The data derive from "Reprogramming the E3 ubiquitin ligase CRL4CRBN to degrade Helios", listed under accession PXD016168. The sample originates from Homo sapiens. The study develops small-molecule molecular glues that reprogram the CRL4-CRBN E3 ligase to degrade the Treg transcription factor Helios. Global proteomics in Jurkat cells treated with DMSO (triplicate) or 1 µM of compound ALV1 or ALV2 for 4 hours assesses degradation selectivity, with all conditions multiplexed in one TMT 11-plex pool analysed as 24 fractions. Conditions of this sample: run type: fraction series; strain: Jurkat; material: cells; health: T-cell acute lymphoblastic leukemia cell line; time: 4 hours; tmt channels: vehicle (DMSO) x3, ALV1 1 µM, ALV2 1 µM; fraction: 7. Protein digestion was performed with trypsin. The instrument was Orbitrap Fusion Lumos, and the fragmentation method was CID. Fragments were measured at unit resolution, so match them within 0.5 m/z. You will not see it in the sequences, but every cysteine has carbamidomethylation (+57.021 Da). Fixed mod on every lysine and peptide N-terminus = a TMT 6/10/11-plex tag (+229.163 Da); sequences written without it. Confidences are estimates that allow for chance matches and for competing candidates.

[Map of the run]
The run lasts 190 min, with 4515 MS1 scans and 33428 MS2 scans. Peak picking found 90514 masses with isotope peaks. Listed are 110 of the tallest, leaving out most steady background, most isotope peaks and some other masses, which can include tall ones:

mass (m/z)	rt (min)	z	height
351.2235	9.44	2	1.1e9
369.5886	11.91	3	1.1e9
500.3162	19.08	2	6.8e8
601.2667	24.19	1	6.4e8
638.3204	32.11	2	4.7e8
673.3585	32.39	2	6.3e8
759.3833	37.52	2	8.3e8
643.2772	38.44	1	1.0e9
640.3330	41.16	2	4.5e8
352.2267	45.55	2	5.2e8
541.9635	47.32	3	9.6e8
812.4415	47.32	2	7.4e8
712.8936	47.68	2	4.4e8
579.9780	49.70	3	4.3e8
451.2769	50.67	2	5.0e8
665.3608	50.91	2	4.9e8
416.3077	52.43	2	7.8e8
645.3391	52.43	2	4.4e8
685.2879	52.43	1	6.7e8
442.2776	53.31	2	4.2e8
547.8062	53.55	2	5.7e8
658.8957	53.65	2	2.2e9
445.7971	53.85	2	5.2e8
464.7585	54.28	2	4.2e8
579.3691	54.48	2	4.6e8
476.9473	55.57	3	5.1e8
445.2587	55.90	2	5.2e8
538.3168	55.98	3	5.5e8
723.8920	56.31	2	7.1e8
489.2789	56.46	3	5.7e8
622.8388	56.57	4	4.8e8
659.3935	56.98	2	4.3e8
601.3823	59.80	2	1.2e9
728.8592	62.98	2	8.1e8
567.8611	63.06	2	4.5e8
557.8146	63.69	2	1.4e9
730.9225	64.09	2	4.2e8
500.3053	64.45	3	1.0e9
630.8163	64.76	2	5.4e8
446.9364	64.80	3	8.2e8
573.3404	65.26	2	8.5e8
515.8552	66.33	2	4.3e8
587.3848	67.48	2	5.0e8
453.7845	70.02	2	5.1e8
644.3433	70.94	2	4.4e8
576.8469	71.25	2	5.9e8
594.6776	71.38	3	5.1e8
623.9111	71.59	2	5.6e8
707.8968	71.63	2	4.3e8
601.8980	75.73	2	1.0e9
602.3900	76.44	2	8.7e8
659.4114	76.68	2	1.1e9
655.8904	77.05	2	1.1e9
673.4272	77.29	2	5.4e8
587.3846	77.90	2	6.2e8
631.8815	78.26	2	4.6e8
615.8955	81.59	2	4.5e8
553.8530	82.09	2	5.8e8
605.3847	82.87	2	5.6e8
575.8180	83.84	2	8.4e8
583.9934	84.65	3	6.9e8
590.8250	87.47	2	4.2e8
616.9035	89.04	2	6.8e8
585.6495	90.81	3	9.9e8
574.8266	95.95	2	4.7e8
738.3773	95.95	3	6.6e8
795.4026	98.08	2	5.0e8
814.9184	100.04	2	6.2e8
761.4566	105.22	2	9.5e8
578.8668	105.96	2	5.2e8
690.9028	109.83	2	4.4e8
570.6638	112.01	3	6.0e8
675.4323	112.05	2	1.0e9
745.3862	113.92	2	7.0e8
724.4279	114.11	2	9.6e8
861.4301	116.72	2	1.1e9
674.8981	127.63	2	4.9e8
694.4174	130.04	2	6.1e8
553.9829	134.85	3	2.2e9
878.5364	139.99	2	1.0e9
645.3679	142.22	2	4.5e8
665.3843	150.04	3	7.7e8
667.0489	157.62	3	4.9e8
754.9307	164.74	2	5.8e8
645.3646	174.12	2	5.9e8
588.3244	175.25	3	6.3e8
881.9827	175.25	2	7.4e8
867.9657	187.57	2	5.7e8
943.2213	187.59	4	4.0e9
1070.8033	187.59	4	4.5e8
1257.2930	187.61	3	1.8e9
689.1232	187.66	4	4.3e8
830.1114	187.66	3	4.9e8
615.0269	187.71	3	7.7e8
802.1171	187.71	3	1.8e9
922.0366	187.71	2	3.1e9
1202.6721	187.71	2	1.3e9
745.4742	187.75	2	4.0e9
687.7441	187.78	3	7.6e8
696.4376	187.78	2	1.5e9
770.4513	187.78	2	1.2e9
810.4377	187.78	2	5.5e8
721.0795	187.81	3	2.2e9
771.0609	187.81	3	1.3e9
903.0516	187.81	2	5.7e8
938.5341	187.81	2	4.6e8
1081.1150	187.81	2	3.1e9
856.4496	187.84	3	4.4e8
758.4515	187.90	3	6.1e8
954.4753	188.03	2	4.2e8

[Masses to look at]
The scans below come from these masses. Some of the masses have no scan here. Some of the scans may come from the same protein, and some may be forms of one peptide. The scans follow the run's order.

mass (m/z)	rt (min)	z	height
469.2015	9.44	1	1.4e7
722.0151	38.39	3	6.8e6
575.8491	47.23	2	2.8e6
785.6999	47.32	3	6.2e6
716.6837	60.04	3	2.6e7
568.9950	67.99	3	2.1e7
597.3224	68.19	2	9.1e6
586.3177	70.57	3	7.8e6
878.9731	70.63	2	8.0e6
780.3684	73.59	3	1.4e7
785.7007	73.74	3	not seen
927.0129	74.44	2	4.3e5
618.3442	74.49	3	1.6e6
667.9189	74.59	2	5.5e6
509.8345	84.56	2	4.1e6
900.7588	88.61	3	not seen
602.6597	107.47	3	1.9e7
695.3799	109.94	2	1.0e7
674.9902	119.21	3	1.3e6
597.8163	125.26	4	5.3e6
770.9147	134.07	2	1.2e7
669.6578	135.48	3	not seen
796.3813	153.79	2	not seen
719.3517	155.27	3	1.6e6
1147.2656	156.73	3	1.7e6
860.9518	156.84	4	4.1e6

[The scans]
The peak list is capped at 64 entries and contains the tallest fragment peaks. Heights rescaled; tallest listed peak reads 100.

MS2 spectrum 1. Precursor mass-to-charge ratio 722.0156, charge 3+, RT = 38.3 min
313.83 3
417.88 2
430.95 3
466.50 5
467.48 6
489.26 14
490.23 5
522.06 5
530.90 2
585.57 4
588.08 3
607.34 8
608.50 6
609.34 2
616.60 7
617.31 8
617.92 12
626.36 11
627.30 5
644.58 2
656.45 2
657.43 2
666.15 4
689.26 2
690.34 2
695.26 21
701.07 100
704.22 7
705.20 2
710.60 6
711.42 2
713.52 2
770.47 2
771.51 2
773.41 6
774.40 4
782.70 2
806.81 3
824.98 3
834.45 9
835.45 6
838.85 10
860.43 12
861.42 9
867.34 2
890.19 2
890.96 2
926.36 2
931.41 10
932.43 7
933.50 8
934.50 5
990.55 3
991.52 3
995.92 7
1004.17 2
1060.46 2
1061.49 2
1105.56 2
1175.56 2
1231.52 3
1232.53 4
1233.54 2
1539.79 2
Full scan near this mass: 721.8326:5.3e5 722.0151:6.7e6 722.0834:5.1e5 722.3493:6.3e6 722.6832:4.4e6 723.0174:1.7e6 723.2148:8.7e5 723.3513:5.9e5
Interpreted peaks:
489.26  y4
626.36  y5
313.83  y5++
773.41  y6
860.43  y7
430.95  y7++
931.41  y8
466.50  y8++
1060.46  y9
588.08  y10++
1231.52  y11
607.34  b3
834.45  b5
933.50  b6
990.55  b7
617.31  b9++
838.85  b13++
490.23  y4 M+1
627.30  y5 M+1
835.45  b5 M+1
932.43  y8 M+1
934.50  b6 M+1
Proposed peptide: TM[+15.9949]ELNVGNEASFHGQER
Chance of being right: 99%
From: Telomere-associated protein RIF1 (RIF1, Q5UIP0)

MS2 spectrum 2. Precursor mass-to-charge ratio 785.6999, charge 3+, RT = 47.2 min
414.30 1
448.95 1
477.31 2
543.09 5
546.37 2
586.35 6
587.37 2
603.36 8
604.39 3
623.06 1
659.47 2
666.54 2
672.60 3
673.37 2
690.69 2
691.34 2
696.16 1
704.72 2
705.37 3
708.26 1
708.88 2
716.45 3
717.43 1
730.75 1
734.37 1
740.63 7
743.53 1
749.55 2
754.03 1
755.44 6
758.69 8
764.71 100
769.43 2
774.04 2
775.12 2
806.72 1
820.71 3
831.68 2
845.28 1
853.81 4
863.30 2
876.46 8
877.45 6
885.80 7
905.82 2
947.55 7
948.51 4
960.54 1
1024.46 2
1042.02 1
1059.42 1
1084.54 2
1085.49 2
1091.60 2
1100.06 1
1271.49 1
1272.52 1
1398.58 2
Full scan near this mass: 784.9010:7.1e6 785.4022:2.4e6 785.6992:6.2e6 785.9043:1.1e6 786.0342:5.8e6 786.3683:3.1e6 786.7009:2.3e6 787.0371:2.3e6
Interpreted peaks:
603.36  y6
716.45  y7
876.46  y8
947.55  y9
1084.54  y10
543.09  y10++
666.54  y12++
749.55  b5
740.63  b12++
604.39  y6 M+1
717.43  y7 M+1
948.51  y9 M+1
Proposed peptide: ALGDYM[+15.9949]GASCHACIGGTNVR
Chance of being right: 99%
From: Eukaryotic initiation factor 4A-I (EIF4A1, P60842)

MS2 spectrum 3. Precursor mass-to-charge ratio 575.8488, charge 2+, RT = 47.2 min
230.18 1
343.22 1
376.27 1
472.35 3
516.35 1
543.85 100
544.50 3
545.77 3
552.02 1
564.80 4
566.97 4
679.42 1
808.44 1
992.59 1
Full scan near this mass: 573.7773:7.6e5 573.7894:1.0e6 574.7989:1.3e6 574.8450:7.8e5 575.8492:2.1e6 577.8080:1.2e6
Interpreted peaks:
343.22  b1
472.35  b2
566.97  precursor-H2O++
Proposed peptide: LERGPPPR
Chance of being right: 70%
From: Uncharacterized protein C1orf202 (C1orf202, A0A1W2PPE3), if the peptide is right

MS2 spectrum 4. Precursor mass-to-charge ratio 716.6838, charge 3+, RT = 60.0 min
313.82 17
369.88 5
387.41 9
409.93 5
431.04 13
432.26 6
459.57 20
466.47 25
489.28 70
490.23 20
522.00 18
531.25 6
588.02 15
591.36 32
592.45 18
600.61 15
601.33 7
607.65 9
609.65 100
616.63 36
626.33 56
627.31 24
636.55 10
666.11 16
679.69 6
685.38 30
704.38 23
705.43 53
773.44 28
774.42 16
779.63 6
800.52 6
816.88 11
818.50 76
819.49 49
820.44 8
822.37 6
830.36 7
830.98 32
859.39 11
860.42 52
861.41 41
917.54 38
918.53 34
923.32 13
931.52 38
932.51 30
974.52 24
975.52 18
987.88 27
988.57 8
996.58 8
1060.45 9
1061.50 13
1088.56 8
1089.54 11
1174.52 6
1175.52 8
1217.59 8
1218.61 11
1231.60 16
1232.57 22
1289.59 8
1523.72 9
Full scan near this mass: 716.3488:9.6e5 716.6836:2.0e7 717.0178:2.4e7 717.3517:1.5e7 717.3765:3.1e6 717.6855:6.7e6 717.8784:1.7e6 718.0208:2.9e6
Relative to scan 1, this peptide measures about 16.00 Da lighter. The peaks in common include scan 1's y6, y7, y7++, y8, y8++, y9, y10++ and y11. Moved by the same mass, divided by the ion's charge: that scan's b3 to 591.36, b5 to 818.50, b6 to 917.54, b7 to 974.52, b9++ to 609.65.
Interpreted peaks:
489.28  y4
626.33  y5
313.82  y5++
773.44  y6
387.41  y6++
860.42  y7
431.04  y7++
931.52  y8
466.47  y8++
1060.45  y9
1174.52  y10
588.02  y10++
1231.60  y11
616.63  y11++
666.11  y12++
779.63  y14++
591.36  b3
704.38  b4
818.50  b5
409.93  b5++
917.54  b6
974.52  b7
1088.56  b8
1217.59  b9
609.65  b9++
830.36  b13++
859.39  b14++
923.32  b15++
987.88  b16++
522.00  y9-H2O++
800.52  b5-H2O
490.23  y4 M+1
627.31  y5 M+1
774.42  y6 M+1
819.49  b5 M+1
975.52  b7 M+1
Proposed peptide: TMELNVGNEASFHGQER
Chance of being right: 99%
From: Telomere-associated protein RIF1 (RIF1, Q5UIP0)

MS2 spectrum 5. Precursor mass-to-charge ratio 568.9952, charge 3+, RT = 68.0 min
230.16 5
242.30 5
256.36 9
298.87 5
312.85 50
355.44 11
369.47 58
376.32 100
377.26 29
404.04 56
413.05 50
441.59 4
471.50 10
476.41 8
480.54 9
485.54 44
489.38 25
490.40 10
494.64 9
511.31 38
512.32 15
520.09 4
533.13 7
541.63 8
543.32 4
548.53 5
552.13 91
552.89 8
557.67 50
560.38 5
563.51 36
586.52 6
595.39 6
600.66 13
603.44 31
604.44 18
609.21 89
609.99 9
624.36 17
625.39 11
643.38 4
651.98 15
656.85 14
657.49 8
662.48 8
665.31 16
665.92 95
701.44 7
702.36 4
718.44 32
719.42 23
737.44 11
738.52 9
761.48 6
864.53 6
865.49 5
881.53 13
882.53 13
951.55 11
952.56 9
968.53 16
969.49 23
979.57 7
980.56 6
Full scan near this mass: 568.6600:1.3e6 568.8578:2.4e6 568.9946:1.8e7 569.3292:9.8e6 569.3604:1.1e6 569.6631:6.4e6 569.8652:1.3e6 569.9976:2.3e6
Interpreted peaks:
376.32  y1
489.38  y2
603.44  y3
718.44  y4
881.53  y5
968.53  y6
511.31  b3
256.36  b3++
624.36  b4
312.85  b4++
737.44  b5
369.47  b5++
413.05  b6++
494.64  b7++
552.13  b8++
609.21  b9++
665.31  b10++
701.44  y4-NH3
864.53  y5-NH3
951.55  y6-NH3
377.26  y1 M+1
490.40  y2 M+1
512.32  b3 M+1
Proposed peptide: SGHILSYDNIK
Chance of being right: 99%
From: Nuclear receptor corepressor 1 (NCOR1, O75376)

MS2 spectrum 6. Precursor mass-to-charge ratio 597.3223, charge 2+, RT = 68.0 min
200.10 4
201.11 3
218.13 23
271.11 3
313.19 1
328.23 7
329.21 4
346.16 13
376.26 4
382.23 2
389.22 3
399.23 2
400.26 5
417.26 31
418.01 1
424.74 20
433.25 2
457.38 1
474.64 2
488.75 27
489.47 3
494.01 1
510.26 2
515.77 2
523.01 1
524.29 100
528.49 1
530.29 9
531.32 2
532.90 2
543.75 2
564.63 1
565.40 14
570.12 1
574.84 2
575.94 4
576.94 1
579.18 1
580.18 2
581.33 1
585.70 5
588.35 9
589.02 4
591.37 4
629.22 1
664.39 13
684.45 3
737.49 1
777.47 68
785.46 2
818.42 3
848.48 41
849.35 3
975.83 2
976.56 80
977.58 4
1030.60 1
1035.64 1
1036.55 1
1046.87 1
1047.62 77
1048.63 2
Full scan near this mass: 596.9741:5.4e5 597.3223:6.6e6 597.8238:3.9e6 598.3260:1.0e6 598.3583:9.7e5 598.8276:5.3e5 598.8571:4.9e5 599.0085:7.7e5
Interpreted peaks:
218.13  y2
346.16  y3
417.26  y4
530.29  y5
565.40  b3
664.39  b4
777.47  b5
848.48  b6
976.56  b7
1047.62  b8
200.10  y2-H2O
328.23  y3-H2O
400.26  y4-NH3
588.35  precursor-H2O++
531.32  y5 M+1
849.35  b6 M+1
977.58  b7 M+1
1048.63  b8 M+1
Proposed peptide: GYDVIAQAQ
Chance of being right: 99%
From: Eukaryotic initiation factor 4A-I (EIF4A1, P60842) (or a close relative)

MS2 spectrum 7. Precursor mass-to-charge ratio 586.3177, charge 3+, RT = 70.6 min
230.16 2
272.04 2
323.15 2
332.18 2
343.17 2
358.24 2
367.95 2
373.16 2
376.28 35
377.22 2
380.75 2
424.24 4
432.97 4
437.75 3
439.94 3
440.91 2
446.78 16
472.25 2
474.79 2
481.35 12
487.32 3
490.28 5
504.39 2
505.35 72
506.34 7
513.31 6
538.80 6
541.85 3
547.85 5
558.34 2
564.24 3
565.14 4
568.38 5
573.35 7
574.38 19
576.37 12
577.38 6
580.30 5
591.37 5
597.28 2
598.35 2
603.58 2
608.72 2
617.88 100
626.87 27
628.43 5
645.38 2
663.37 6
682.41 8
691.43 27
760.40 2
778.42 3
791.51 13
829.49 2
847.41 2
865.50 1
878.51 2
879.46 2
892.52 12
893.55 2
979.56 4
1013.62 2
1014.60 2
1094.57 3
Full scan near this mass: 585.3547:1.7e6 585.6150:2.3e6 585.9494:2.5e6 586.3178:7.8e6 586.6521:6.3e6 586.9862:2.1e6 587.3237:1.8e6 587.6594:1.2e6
Interpreted peaks:
376.28  y1
505.35  y2
576.37  y3
663.37  y4
332.18  y4++
778.42  y5
865.50  y6
513.31  b3
628.43  b4
791.51  b5
892.52  b6
446.78  b6++
979.56  b7
490.28  b7++
1094.57  b8
547.85  b8++
591.37  b9++
626.87  b10++
691.43  b11++
487.32  y2-H2O
424.24  y6-H2O++
437.75  b6-H2O++
481.35  b7-H2O++
538.80  b8-H2O++
617.88  b10-H2O++
682.41  b11-H2O++
377.22  y1 M+1
506.34  y2 M+1
577.38  y3 M+1
893.55  b6 M+1
Proposed peptide: ALVDYTSDSAEK
Chance of being right: 99%
From: Methionine synthase reductase (MTRR, Q9UBK8)

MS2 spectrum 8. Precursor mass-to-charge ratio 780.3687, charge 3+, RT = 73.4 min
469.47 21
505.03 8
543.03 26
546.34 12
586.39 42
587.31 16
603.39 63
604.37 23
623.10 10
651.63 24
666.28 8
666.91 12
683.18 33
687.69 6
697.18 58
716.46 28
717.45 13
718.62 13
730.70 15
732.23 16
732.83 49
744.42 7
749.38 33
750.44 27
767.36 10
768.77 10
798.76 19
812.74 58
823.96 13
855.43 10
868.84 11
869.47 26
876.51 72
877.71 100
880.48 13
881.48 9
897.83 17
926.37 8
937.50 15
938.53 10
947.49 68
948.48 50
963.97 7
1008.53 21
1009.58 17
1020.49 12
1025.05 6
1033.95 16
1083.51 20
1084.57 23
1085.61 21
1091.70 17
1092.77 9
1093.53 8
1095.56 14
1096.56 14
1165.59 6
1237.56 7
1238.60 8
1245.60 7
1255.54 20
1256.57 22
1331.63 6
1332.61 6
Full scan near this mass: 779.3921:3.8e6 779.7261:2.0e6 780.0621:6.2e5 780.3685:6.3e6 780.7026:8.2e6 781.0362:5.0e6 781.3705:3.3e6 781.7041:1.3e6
Compared with scan 2, this peptide measures about 15.99 Da lighter. Recurring here: scan 2's b5, y6, y7, y8, y9, y10, y10++ and y12++. Moved by the same mass, divided by the ion's charge: scan 2's b12++ to 732.83.
Interpreted peaks:
546.34  y5
603.39  y6
716.46  y7
876.51  y8
947.49  y9
1084.57  y10
543.03  y10++
623.10  y11++
1331.63  y12
666.28  y12++
730.70  y14++
877.71  y16++
586.39  b4
749.38  b5
880.48  b6
937.50  b7
1008.53  b8
1095.56  b9
1255.54  b10
697.18  b11++
732.83  b12++
812.74  b13++
1033.95  b18++
1237.56  b10-H2O
587.31  b4 M+1
604.37  y6 M+1
717.45  y7 M+1
881.48  b6 M+1
938.53  b7 M+1
948.48  y9 M+1
1009.58  b8 M+1
1332.61  y12 M+1
Proposed peptide: ALGDYMGASCHACIGGTNVR
Chance of being right: 99%
From: Eukaryotic initiation factor 4A-I (EIF4A1, P60842)

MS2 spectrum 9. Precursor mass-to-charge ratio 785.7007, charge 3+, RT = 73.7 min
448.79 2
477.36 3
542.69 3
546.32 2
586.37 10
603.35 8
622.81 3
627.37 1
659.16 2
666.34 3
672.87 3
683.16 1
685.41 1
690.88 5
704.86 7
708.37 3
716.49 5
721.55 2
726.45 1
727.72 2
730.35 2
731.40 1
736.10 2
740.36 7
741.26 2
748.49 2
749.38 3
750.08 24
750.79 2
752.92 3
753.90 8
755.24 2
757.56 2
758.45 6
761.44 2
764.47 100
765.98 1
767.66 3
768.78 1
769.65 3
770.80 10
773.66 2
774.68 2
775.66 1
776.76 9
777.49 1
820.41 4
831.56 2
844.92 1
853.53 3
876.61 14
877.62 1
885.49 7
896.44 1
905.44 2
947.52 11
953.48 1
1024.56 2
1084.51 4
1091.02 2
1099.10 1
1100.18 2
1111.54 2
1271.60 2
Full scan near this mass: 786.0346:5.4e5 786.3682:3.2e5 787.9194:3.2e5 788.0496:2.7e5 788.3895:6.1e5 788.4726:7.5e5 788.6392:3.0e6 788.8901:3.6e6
Same precursor as scan 2, but 27 min later. Shared peaks include that scan's b5, b12++, y6, y7, y9, y10 and y12++.
Interpreted peaks:
603.35  y6
716.49  y7
947.52  y9
1084.51  y10
622.81  y11++
666.34  y12++
730.35  y14++
885.49  y16++
586.37  b4
749.38  b5
1024.56  b8
704.86  b11++
740.36  b12++
820.41  b13++
1091.02  b19++
876.61  y8 or y16-H2O++
Proposed peptide: ALGDYM[+15.9949]GASCHACIGGTNVR
Chance of being right: 99%
From: Eukaryotic initiation factor 4A-I (EIF4A1, P60842)

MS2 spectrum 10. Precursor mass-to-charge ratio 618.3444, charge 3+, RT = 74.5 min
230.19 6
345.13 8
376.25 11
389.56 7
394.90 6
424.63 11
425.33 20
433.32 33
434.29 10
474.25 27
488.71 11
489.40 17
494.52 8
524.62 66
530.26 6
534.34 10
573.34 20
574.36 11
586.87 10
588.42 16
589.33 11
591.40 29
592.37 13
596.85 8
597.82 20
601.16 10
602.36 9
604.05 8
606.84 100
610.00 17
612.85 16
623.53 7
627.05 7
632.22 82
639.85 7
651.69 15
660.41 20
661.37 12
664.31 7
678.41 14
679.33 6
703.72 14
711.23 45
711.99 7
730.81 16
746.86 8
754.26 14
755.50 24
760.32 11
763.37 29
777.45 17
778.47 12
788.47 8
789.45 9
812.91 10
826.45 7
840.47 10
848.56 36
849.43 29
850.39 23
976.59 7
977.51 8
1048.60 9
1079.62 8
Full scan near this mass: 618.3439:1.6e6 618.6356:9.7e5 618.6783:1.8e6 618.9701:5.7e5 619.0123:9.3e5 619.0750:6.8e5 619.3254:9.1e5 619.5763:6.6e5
Relative to scan 6, this peptide measures about 659.38 Da heavier. Shared peaks include scan 6's b4, b5, b6 and b7.
Interpreted peaks:
376.25  y1
433.32  y2
534.34  y3
591.40  y4
678.41  y5
664.31  b4
777.45  b5
848.56  b6
976.59  b7
488.71  b7++
524.62  b8++
588.42  b9++
632.22  b10++
711.23  b12++
573.34  y4-H2O
788.47  y6-H2O
789.45  y6-NH3
660.41  b11++ or y5-H2O
434.29  y2 M+1
592.37  y4 M+1
679.33  y5 M+1
Proposed peptide: GYDVIAQAQSGTGK
Chance of being right: 99%
From: Eukaryotic initiation factor 4A-I (EIF4A1, P60842) (or a close relative)

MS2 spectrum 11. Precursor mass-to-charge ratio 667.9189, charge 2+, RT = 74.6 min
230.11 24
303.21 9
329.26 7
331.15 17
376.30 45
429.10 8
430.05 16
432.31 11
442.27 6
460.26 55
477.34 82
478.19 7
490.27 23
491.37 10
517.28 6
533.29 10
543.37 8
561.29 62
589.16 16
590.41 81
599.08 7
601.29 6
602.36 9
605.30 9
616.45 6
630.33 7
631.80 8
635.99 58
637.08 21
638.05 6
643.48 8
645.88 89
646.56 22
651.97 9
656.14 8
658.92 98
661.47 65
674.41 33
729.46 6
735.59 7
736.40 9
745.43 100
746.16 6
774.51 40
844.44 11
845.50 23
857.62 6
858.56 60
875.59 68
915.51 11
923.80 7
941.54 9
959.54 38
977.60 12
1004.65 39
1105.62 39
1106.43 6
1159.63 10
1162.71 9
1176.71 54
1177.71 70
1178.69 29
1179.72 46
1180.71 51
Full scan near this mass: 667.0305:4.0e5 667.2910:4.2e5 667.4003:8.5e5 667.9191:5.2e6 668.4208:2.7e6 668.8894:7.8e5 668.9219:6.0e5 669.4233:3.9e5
Interpreted peaks:
376.30  y1
477.34  y2
590.41  y3
661.47  y4
774.51  y5
875.59  y6
1004.65  y7
331.15  b1
460.26  b2
561.29  b3
674.41  b4
745.43  b5
858.56  b6
959.54  b7
643.48  y4-H2O
857.62  y6-H2O
442.27  b2-H2O
543.37  b3-H2O
941.54  b7-H2O
303.21  a1
432.31  a2
533.29  a3
658.92  precursor-H2O++
478.19  y2 M+1
Proposed peptide: TETLALTK
Chance of being right: 99%
From: Telomere-associated protein RIF1 (RIF1, Q5UIP0)

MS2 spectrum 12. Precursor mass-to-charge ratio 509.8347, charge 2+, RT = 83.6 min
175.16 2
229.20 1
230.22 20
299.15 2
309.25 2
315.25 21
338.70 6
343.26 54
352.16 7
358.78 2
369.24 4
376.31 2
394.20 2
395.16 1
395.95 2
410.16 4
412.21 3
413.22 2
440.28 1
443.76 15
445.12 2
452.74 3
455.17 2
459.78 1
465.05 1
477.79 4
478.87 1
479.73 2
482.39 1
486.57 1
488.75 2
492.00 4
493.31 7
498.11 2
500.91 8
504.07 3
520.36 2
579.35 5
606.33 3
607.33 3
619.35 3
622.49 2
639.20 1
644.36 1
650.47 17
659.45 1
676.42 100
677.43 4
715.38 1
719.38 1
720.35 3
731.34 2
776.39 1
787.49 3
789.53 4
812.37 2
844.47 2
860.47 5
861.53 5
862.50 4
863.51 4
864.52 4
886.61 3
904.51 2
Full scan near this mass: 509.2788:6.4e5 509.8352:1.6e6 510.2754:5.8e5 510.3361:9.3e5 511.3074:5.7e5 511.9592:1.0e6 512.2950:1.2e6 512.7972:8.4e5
Interpreted peaks:
175.16  y1
369.24  y3
579.35  y5
676.42  y6
338.70  y6++
343.26  b1
650.47  b4
352.16  y3-NH3
315.25  a1
500.91  precursor-H2O++
677.43  y6 M+1
Proposed peptide: LPPLPPR
Chance of being right: 95%
From: Protein CREG1 (CREG1, O75629) (or a close relative)

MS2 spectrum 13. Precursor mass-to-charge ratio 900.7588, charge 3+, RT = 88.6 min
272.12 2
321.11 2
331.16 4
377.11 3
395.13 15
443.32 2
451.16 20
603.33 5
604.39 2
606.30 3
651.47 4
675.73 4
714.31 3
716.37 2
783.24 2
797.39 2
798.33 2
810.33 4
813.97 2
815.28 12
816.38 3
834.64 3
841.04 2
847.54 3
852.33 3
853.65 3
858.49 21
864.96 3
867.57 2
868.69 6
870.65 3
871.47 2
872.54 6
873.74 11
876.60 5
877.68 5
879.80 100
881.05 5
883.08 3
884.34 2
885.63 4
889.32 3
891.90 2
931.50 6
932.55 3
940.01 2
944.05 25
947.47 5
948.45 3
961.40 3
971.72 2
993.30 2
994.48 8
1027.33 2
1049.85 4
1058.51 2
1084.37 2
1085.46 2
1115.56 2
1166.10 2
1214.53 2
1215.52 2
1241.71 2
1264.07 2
Relative to scan 9, this peptide measures about 345.17 Da heavier. Recurring here: that scan's y6, y9 and y16++. Shifted by that mass: that scan's b4 to 931.50 (b7 here).
Interpreted peaks:
603.33  y6
947.47  y9
885.63  y16++
931.50  b7
858.49  y8-H2O
604.39  y6 M+1
932.55  b7 M+1
948.45  y9 M+1
Proposed peptide: VVM[+15.9949]ALGDYM[+15.9949]GASCHACIGGTNVR
Chance of being right: 99%
From: Eukaryotic initiation factor 4A-I (EIF4A1, P60842)

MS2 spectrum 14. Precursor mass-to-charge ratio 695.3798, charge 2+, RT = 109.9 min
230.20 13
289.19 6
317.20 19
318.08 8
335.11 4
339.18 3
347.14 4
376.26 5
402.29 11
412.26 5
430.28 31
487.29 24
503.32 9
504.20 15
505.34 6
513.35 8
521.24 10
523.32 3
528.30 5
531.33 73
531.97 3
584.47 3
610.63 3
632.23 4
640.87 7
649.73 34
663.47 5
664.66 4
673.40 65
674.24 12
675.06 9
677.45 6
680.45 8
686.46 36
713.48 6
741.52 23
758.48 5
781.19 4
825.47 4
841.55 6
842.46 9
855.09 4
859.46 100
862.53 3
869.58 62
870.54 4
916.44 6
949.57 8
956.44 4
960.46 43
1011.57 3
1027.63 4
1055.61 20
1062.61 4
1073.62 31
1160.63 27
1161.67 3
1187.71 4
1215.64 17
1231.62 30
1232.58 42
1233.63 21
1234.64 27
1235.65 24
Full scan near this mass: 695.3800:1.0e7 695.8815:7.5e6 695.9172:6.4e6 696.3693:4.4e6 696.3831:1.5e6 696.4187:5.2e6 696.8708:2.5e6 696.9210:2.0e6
Interpreted peaks:
335.11  y2
521.24  y3
859.46  y6
960.46  y7
1073.62  y8
317.20  b1
430.28  b2
531.33  b3
741.52  b5
869.58  b6
1055.61  b7
1215.64  b8
504.20  y3-NH3
632.23  y4-NH3
842.46  y6-NH3
412.26  b2-H2O
513.35  b3-H2O
289.19  a1
402.29  a2
503.32  a3
713.48  a5
1027.63  a7
1187.71  a8
686.46  precursor-H2O++
505.34  y3-NH3 M+1
870.54  b6 M+1
Proposed peptide: SLTPLQWCR
Chance of being right: 99%
From: SLAIN motif-containing protein 1 (SLAIN1, Q8ND83)

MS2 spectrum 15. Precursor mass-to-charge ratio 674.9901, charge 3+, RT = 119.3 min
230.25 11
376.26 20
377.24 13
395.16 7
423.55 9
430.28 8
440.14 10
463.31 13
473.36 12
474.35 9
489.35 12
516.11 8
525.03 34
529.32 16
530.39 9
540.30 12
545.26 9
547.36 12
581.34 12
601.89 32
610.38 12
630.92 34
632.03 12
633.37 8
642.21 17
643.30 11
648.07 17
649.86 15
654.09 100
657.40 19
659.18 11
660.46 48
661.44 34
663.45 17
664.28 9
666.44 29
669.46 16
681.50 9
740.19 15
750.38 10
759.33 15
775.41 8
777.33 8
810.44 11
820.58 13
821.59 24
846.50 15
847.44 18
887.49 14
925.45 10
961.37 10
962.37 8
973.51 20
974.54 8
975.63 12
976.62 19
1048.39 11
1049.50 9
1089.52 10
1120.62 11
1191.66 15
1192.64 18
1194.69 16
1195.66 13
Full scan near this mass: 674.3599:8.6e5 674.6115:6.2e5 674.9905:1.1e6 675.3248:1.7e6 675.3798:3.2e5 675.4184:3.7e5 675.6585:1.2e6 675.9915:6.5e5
Interpreted peaks:
440.14  y3
642.21  y5
395.16  y6++
961.37  y8
1048.39  y9
525.03  y9++
547.36  b3
660.46  b4
846.50  b5
975.63  b6
529.32  b3-H2O
Proposed peptide: VFALWESGDM[+15.9949]SDQHR
Chance of being right: 99%
From: DNA-directed RNA polymerase III subunit RPC5 (POLR3E, Q9NVU0)

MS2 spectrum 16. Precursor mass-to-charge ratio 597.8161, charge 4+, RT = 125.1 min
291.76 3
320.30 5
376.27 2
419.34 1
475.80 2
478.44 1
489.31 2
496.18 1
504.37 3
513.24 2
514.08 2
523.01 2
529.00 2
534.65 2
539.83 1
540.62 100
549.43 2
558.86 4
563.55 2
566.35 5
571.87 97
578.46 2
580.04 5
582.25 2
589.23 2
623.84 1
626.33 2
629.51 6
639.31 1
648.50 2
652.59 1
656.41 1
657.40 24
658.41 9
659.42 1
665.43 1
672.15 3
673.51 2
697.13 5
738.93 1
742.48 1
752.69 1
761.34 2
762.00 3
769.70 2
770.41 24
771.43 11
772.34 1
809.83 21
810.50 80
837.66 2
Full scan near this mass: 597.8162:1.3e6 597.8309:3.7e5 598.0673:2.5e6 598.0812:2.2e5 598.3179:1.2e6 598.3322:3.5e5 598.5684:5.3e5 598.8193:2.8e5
Interpreted peaks:
697.13  y11++
809.83  y13++
540.62  y13+++
657.40  b5
770.41  b6
837.66  b14++
658.41  b5 M+1
771.43  b6 M+1
Proposed peptide: GPESGLPEAQHGFHLLWQR
Chance of being right: 85%
From: KICSTOR complex protein kaptin (KPTN, Q9Y664)

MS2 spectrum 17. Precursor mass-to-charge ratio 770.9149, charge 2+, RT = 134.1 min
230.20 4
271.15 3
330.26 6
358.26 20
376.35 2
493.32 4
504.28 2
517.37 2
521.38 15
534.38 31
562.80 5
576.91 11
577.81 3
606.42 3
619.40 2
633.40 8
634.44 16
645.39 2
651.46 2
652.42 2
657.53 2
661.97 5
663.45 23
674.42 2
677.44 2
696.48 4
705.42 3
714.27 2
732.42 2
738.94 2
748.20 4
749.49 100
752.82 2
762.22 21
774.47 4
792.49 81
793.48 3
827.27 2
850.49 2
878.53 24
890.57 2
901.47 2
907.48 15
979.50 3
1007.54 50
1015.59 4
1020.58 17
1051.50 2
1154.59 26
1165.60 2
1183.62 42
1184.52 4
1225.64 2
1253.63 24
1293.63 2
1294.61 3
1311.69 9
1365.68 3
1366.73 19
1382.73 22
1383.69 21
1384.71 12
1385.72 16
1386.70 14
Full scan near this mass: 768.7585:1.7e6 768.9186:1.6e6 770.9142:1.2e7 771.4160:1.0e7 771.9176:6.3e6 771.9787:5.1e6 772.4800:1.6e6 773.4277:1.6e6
Interpreted peaks:
534.38  y4
663.45  y5
792.49  y6
907.48  y7
1020.58  y8
1183.62  y9
358.26  b1
521.38  b2
634.44  b3
749.49  b4
878.53  b5
1007.54  b6
1154.59  b7
1253.63  b8
1366.73  b9
271.15  y2-NH3
517.37  y4-NH3
645.39  y5-H2O
774.47  y6-H2O
1165.60  y9-H2O
504.28  b2-NH3
732.42  b4-NH3
330.26  a1
493.32  a2
606.42  a3
850.49  a5
979.50  a6
762.22  precursor-H2O++
793.48  y6 M+1
1184.52  y9 M+1
Proposed peptide: QYLDEEFVLR
Chance of being right: 99%
From: Serine/threonine-protein kinase Nek2 (NEK2, P51955)

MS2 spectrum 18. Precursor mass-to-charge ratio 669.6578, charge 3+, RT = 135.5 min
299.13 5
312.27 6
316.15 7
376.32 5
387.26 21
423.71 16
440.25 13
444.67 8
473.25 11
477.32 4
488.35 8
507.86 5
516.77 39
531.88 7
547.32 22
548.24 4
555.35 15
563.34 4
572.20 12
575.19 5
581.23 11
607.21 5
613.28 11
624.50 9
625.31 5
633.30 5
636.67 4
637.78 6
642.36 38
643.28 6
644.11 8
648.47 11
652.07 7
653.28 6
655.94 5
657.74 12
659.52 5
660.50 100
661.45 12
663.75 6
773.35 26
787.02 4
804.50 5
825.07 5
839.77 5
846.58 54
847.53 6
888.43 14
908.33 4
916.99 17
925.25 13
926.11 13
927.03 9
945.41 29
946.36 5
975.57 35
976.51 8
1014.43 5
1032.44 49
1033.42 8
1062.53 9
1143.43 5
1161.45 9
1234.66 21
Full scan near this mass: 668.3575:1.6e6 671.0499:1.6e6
Compared with scan 15, the neutral mass is about 16.00 Da lighter. Shared peaks include scan 15's b3, b4, b5, b6, y3 and y5. Shifted by that mass, divided by the ion's charge: that scan's y6++ to 387.26, y8 to 945.41, y9 to 1032.44, y9++ to 516.77.
Interpreted peaks:
312.27  y2
440.25  y3
555.35  y4
642.36  y5
773.35  y6
387.26  y6++
888.43  y7
444.67  y7++
945.41  y8
473.25  y8++
1032.44  y9
516.77  y9++
1161.45  y10
581.23  y10++
547.32  b3
660.50  b4
846.58  b5
975.57  b6
1062.53  b7
531.88  b7++
1234.66  b9
916.99  b14++
1014.43  y9-H2O
507.86  y9-H2O++
1143.43  y10-H2O
548.24  b3 M+1
643.28  y5 M+1
661.45  b4 M+1
847.53  b5 M+1
946.36  y8 M+1
976.51  b6 M+1
1033.42  y9 M+1
Proposed peptide: VFALWESGDMSDQHR
Chance of being right: 99%
From: DNA-directed RNA polymerase III subunit RPC5 (POLR3E, Q9NVU0)

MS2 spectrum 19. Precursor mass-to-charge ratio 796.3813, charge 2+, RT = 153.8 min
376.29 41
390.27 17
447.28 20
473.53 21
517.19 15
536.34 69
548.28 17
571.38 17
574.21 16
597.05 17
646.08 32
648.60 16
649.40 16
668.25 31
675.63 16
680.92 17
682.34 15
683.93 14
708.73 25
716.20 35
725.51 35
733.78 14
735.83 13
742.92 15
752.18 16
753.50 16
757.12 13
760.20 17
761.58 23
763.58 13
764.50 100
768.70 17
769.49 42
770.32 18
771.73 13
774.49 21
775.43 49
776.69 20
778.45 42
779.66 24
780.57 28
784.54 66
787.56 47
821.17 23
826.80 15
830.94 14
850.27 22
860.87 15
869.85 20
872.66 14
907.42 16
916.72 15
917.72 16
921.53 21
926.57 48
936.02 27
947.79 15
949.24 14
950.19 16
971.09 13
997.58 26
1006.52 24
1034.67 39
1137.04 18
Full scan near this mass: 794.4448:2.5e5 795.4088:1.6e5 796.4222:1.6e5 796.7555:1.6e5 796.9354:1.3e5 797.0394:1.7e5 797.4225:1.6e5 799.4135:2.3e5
Interpreted peaks: no ion series assigned
Proposed peptide: unassigned

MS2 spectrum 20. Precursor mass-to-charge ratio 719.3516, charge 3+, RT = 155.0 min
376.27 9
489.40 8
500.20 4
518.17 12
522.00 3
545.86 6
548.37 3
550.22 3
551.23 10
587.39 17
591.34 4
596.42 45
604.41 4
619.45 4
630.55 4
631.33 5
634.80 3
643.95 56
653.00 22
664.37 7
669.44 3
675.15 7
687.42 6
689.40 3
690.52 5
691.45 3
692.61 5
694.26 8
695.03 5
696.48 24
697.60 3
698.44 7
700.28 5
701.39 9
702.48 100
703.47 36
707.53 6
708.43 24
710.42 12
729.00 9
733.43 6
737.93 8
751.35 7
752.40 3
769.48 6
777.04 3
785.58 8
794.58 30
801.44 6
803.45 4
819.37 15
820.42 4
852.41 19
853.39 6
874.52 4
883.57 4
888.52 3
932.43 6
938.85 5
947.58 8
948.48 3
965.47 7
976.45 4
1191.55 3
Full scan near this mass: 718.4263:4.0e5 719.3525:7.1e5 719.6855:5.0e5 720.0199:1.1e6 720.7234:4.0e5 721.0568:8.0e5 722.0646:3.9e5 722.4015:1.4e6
Interpreted peaks: no ion series assigned
Proposed peptide: unknown

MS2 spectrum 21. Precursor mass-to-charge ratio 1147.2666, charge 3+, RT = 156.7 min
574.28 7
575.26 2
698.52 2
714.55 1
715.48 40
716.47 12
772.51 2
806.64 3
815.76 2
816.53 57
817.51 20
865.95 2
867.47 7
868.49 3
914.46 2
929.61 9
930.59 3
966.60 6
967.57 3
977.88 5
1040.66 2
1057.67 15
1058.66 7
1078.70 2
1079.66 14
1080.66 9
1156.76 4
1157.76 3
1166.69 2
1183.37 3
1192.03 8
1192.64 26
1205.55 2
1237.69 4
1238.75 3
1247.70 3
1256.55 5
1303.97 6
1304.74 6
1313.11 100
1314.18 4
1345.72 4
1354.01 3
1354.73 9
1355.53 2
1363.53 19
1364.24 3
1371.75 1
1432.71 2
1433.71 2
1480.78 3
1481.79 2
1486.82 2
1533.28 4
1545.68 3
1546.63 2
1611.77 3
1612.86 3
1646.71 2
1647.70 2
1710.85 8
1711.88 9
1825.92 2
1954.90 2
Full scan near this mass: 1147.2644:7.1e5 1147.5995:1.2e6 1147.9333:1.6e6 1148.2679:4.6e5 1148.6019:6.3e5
Interpreted peaks:
715.48  y4
816.53  y5
929.61  y6
1057.67  y7
1156.76  y8
1486.82  y11
574.28  b3
867.47  b6
966.60  b7
1079.66  b8
1166.69  b9
1480.78  b12
1611.77  b13
806.64  b13++
1710.85  b14
1192.03  b20++
1313.11  b22++
1363.53  b23++
1711.88  y13-H2O
575.26  b3 M+1
716.47  y4 M+1
817.51  y5 M+1
868.49  b6 M+1
930.59  y6 M+1
967.57  b7 M+1
1058.66  y7 M+1
1080.66  b8 M+1
1157.76  y8 M+1
1481.79  b12 M+1
1612.86  b13 M+1
Proposed peptide: ENTPPVVISADQMVNEDSQVQITPNQK
Chance of being right: 99%
From: Telomere-associated protein RIF1 (RIF1, Q5UIP0)

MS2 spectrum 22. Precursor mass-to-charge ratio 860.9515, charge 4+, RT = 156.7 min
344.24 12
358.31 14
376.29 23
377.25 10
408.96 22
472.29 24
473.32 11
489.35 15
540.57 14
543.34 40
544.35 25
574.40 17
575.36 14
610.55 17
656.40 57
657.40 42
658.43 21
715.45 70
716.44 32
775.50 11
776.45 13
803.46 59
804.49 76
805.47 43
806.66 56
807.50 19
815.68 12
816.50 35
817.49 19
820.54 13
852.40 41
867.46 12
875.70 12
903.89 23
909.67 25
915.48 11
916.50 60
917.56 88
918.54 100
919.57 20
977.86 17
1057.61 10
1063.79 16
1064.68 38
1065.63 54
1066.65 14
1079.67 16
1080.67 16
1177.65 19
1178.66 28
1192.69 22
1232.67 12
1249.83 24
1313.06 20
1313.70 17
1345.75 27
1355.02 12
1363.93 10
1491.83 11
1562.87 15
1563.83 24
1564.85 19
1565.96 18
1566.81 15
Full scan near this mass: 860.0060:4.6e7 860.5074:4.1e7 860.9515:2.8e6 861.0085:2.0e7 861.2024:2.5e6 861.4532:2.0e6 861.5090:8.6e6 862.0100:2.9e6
Interpreted peaks:
376.29  y1
715.45  y4
816.50  y5
408.96  y5++
1057.61  y7
915.48  y14++
574.40  b3
867.46  b6
1079.67  b8
806.66  b13++
977.86  b16++
1313.06  b22++
358.31  y1-H2O or y4++
716.44  y4 M+1
817.49  y5 M+1
Proposed peptide: ENTPPVVISADQMVNEDSQVQITPNQK selected as M+1
Chance of being right: 70%
Other possibilities: ENTPPVVISADQMVN[+0.9840]EDSQVQITPNQK - 15%
The 1 Da shift has two readings: isotope or deamidation.
From: Telomere-associated protein RIF1 (RIF1, Q5UIP0)

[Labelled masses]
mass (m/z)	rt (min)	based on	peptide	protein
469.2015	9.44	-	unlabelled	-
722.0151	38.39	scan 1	TM[+15.9949]ELNVGNEASFHGQER	RIF1
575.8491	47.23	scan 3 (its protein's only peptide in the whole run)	LERGPPPR (uncertain)	C1orf202, if the peptide is right (rests on one peptide)
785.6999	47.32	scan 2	ALGDYM[+15.9949]GASCHACIGGTNVR	EIF4A1
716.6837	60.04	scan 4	TMELNVGNEASFHGQER	RIF1
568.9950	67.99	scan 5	SGHILSYDNIK	NCOR1
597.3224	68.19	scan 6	GYDVIAQAQ	EIF4A1 (or a close relative)
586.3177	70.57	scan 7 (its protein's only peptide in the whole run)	ALVDYTSDSAEK	MTRR (rests on one peptide)
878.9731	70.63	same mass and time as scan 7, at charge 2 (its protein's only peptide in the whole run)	ALVDYTSDSAEK	MTRR (rests on one peptide)
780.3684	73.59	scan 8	ALGDYMGASCHACIGGTNVR	EIF4A1
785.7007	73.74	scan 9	ALGDYM[+15.9949]GASCHACIGGTNVR	EIF4A1
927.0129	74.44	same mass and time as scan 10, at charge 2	GYDVIAQAQSGTGK	EIF4A1 (or a close relative)
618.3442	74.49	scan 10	GYDVIAQAQSGTGK	EIF4A1 (or a close relative)
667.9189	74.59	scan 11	TETLALTK	RIF1
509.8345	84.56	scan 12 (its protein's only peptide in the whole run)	LPPLPPR	CREG1 (or a close relative) (rests on one peptide)
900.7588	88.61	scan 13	VVM[+15.9949]ALGDYM[+15.9949]GASCHACIGGTNVR	EIF4A1
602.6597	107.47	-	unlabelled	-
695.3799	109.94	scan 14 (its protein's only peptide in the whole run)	SLTPLQWCR	SLAIN1 (rests on one peptide)
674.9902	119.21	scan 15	VFALWESGDM[+15.9949]SDQHR	POLR3E
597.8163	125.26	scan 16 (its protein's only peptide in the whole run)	GPESGLPEAQHGFHLLWQR	KPTN (rests on one peptide)
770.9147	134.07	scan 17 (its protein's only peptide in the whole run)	QYLDEEFVLR	NEK2 (rests on one peptide)
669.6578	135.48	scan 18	VFALWESGDMSDQHR	POLR3E
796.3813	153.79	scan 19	unlabelled	-
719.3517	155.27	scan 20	unlabelled	-
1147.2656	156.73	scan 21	ENTPPVVISADQMVNEDSQVQITPNQK	RIF1
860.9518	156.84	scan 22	ENTPPVVISADQMVNEDSQVQITPNQK selected as M+1 (uncertain)	RIF1

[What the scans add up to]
- Scans 1, 4, 11, 21 and 22: 3 peptides of Telomere-associated protein RIF1 (RIF1, Q5UIP0). These scans cover residues 331-338, 1386-1412 and 1916-1932 of its 2472 residues.
- Scans 2, 6, 8, 9, 10 and 13: 4 peptides of Eukaryotic initiation factor 4A-I (EIF4A1, P60842). These scans cover residues 69-82 and 119-141 of its 406 residues. 2 of the peptides could also come from a close relative.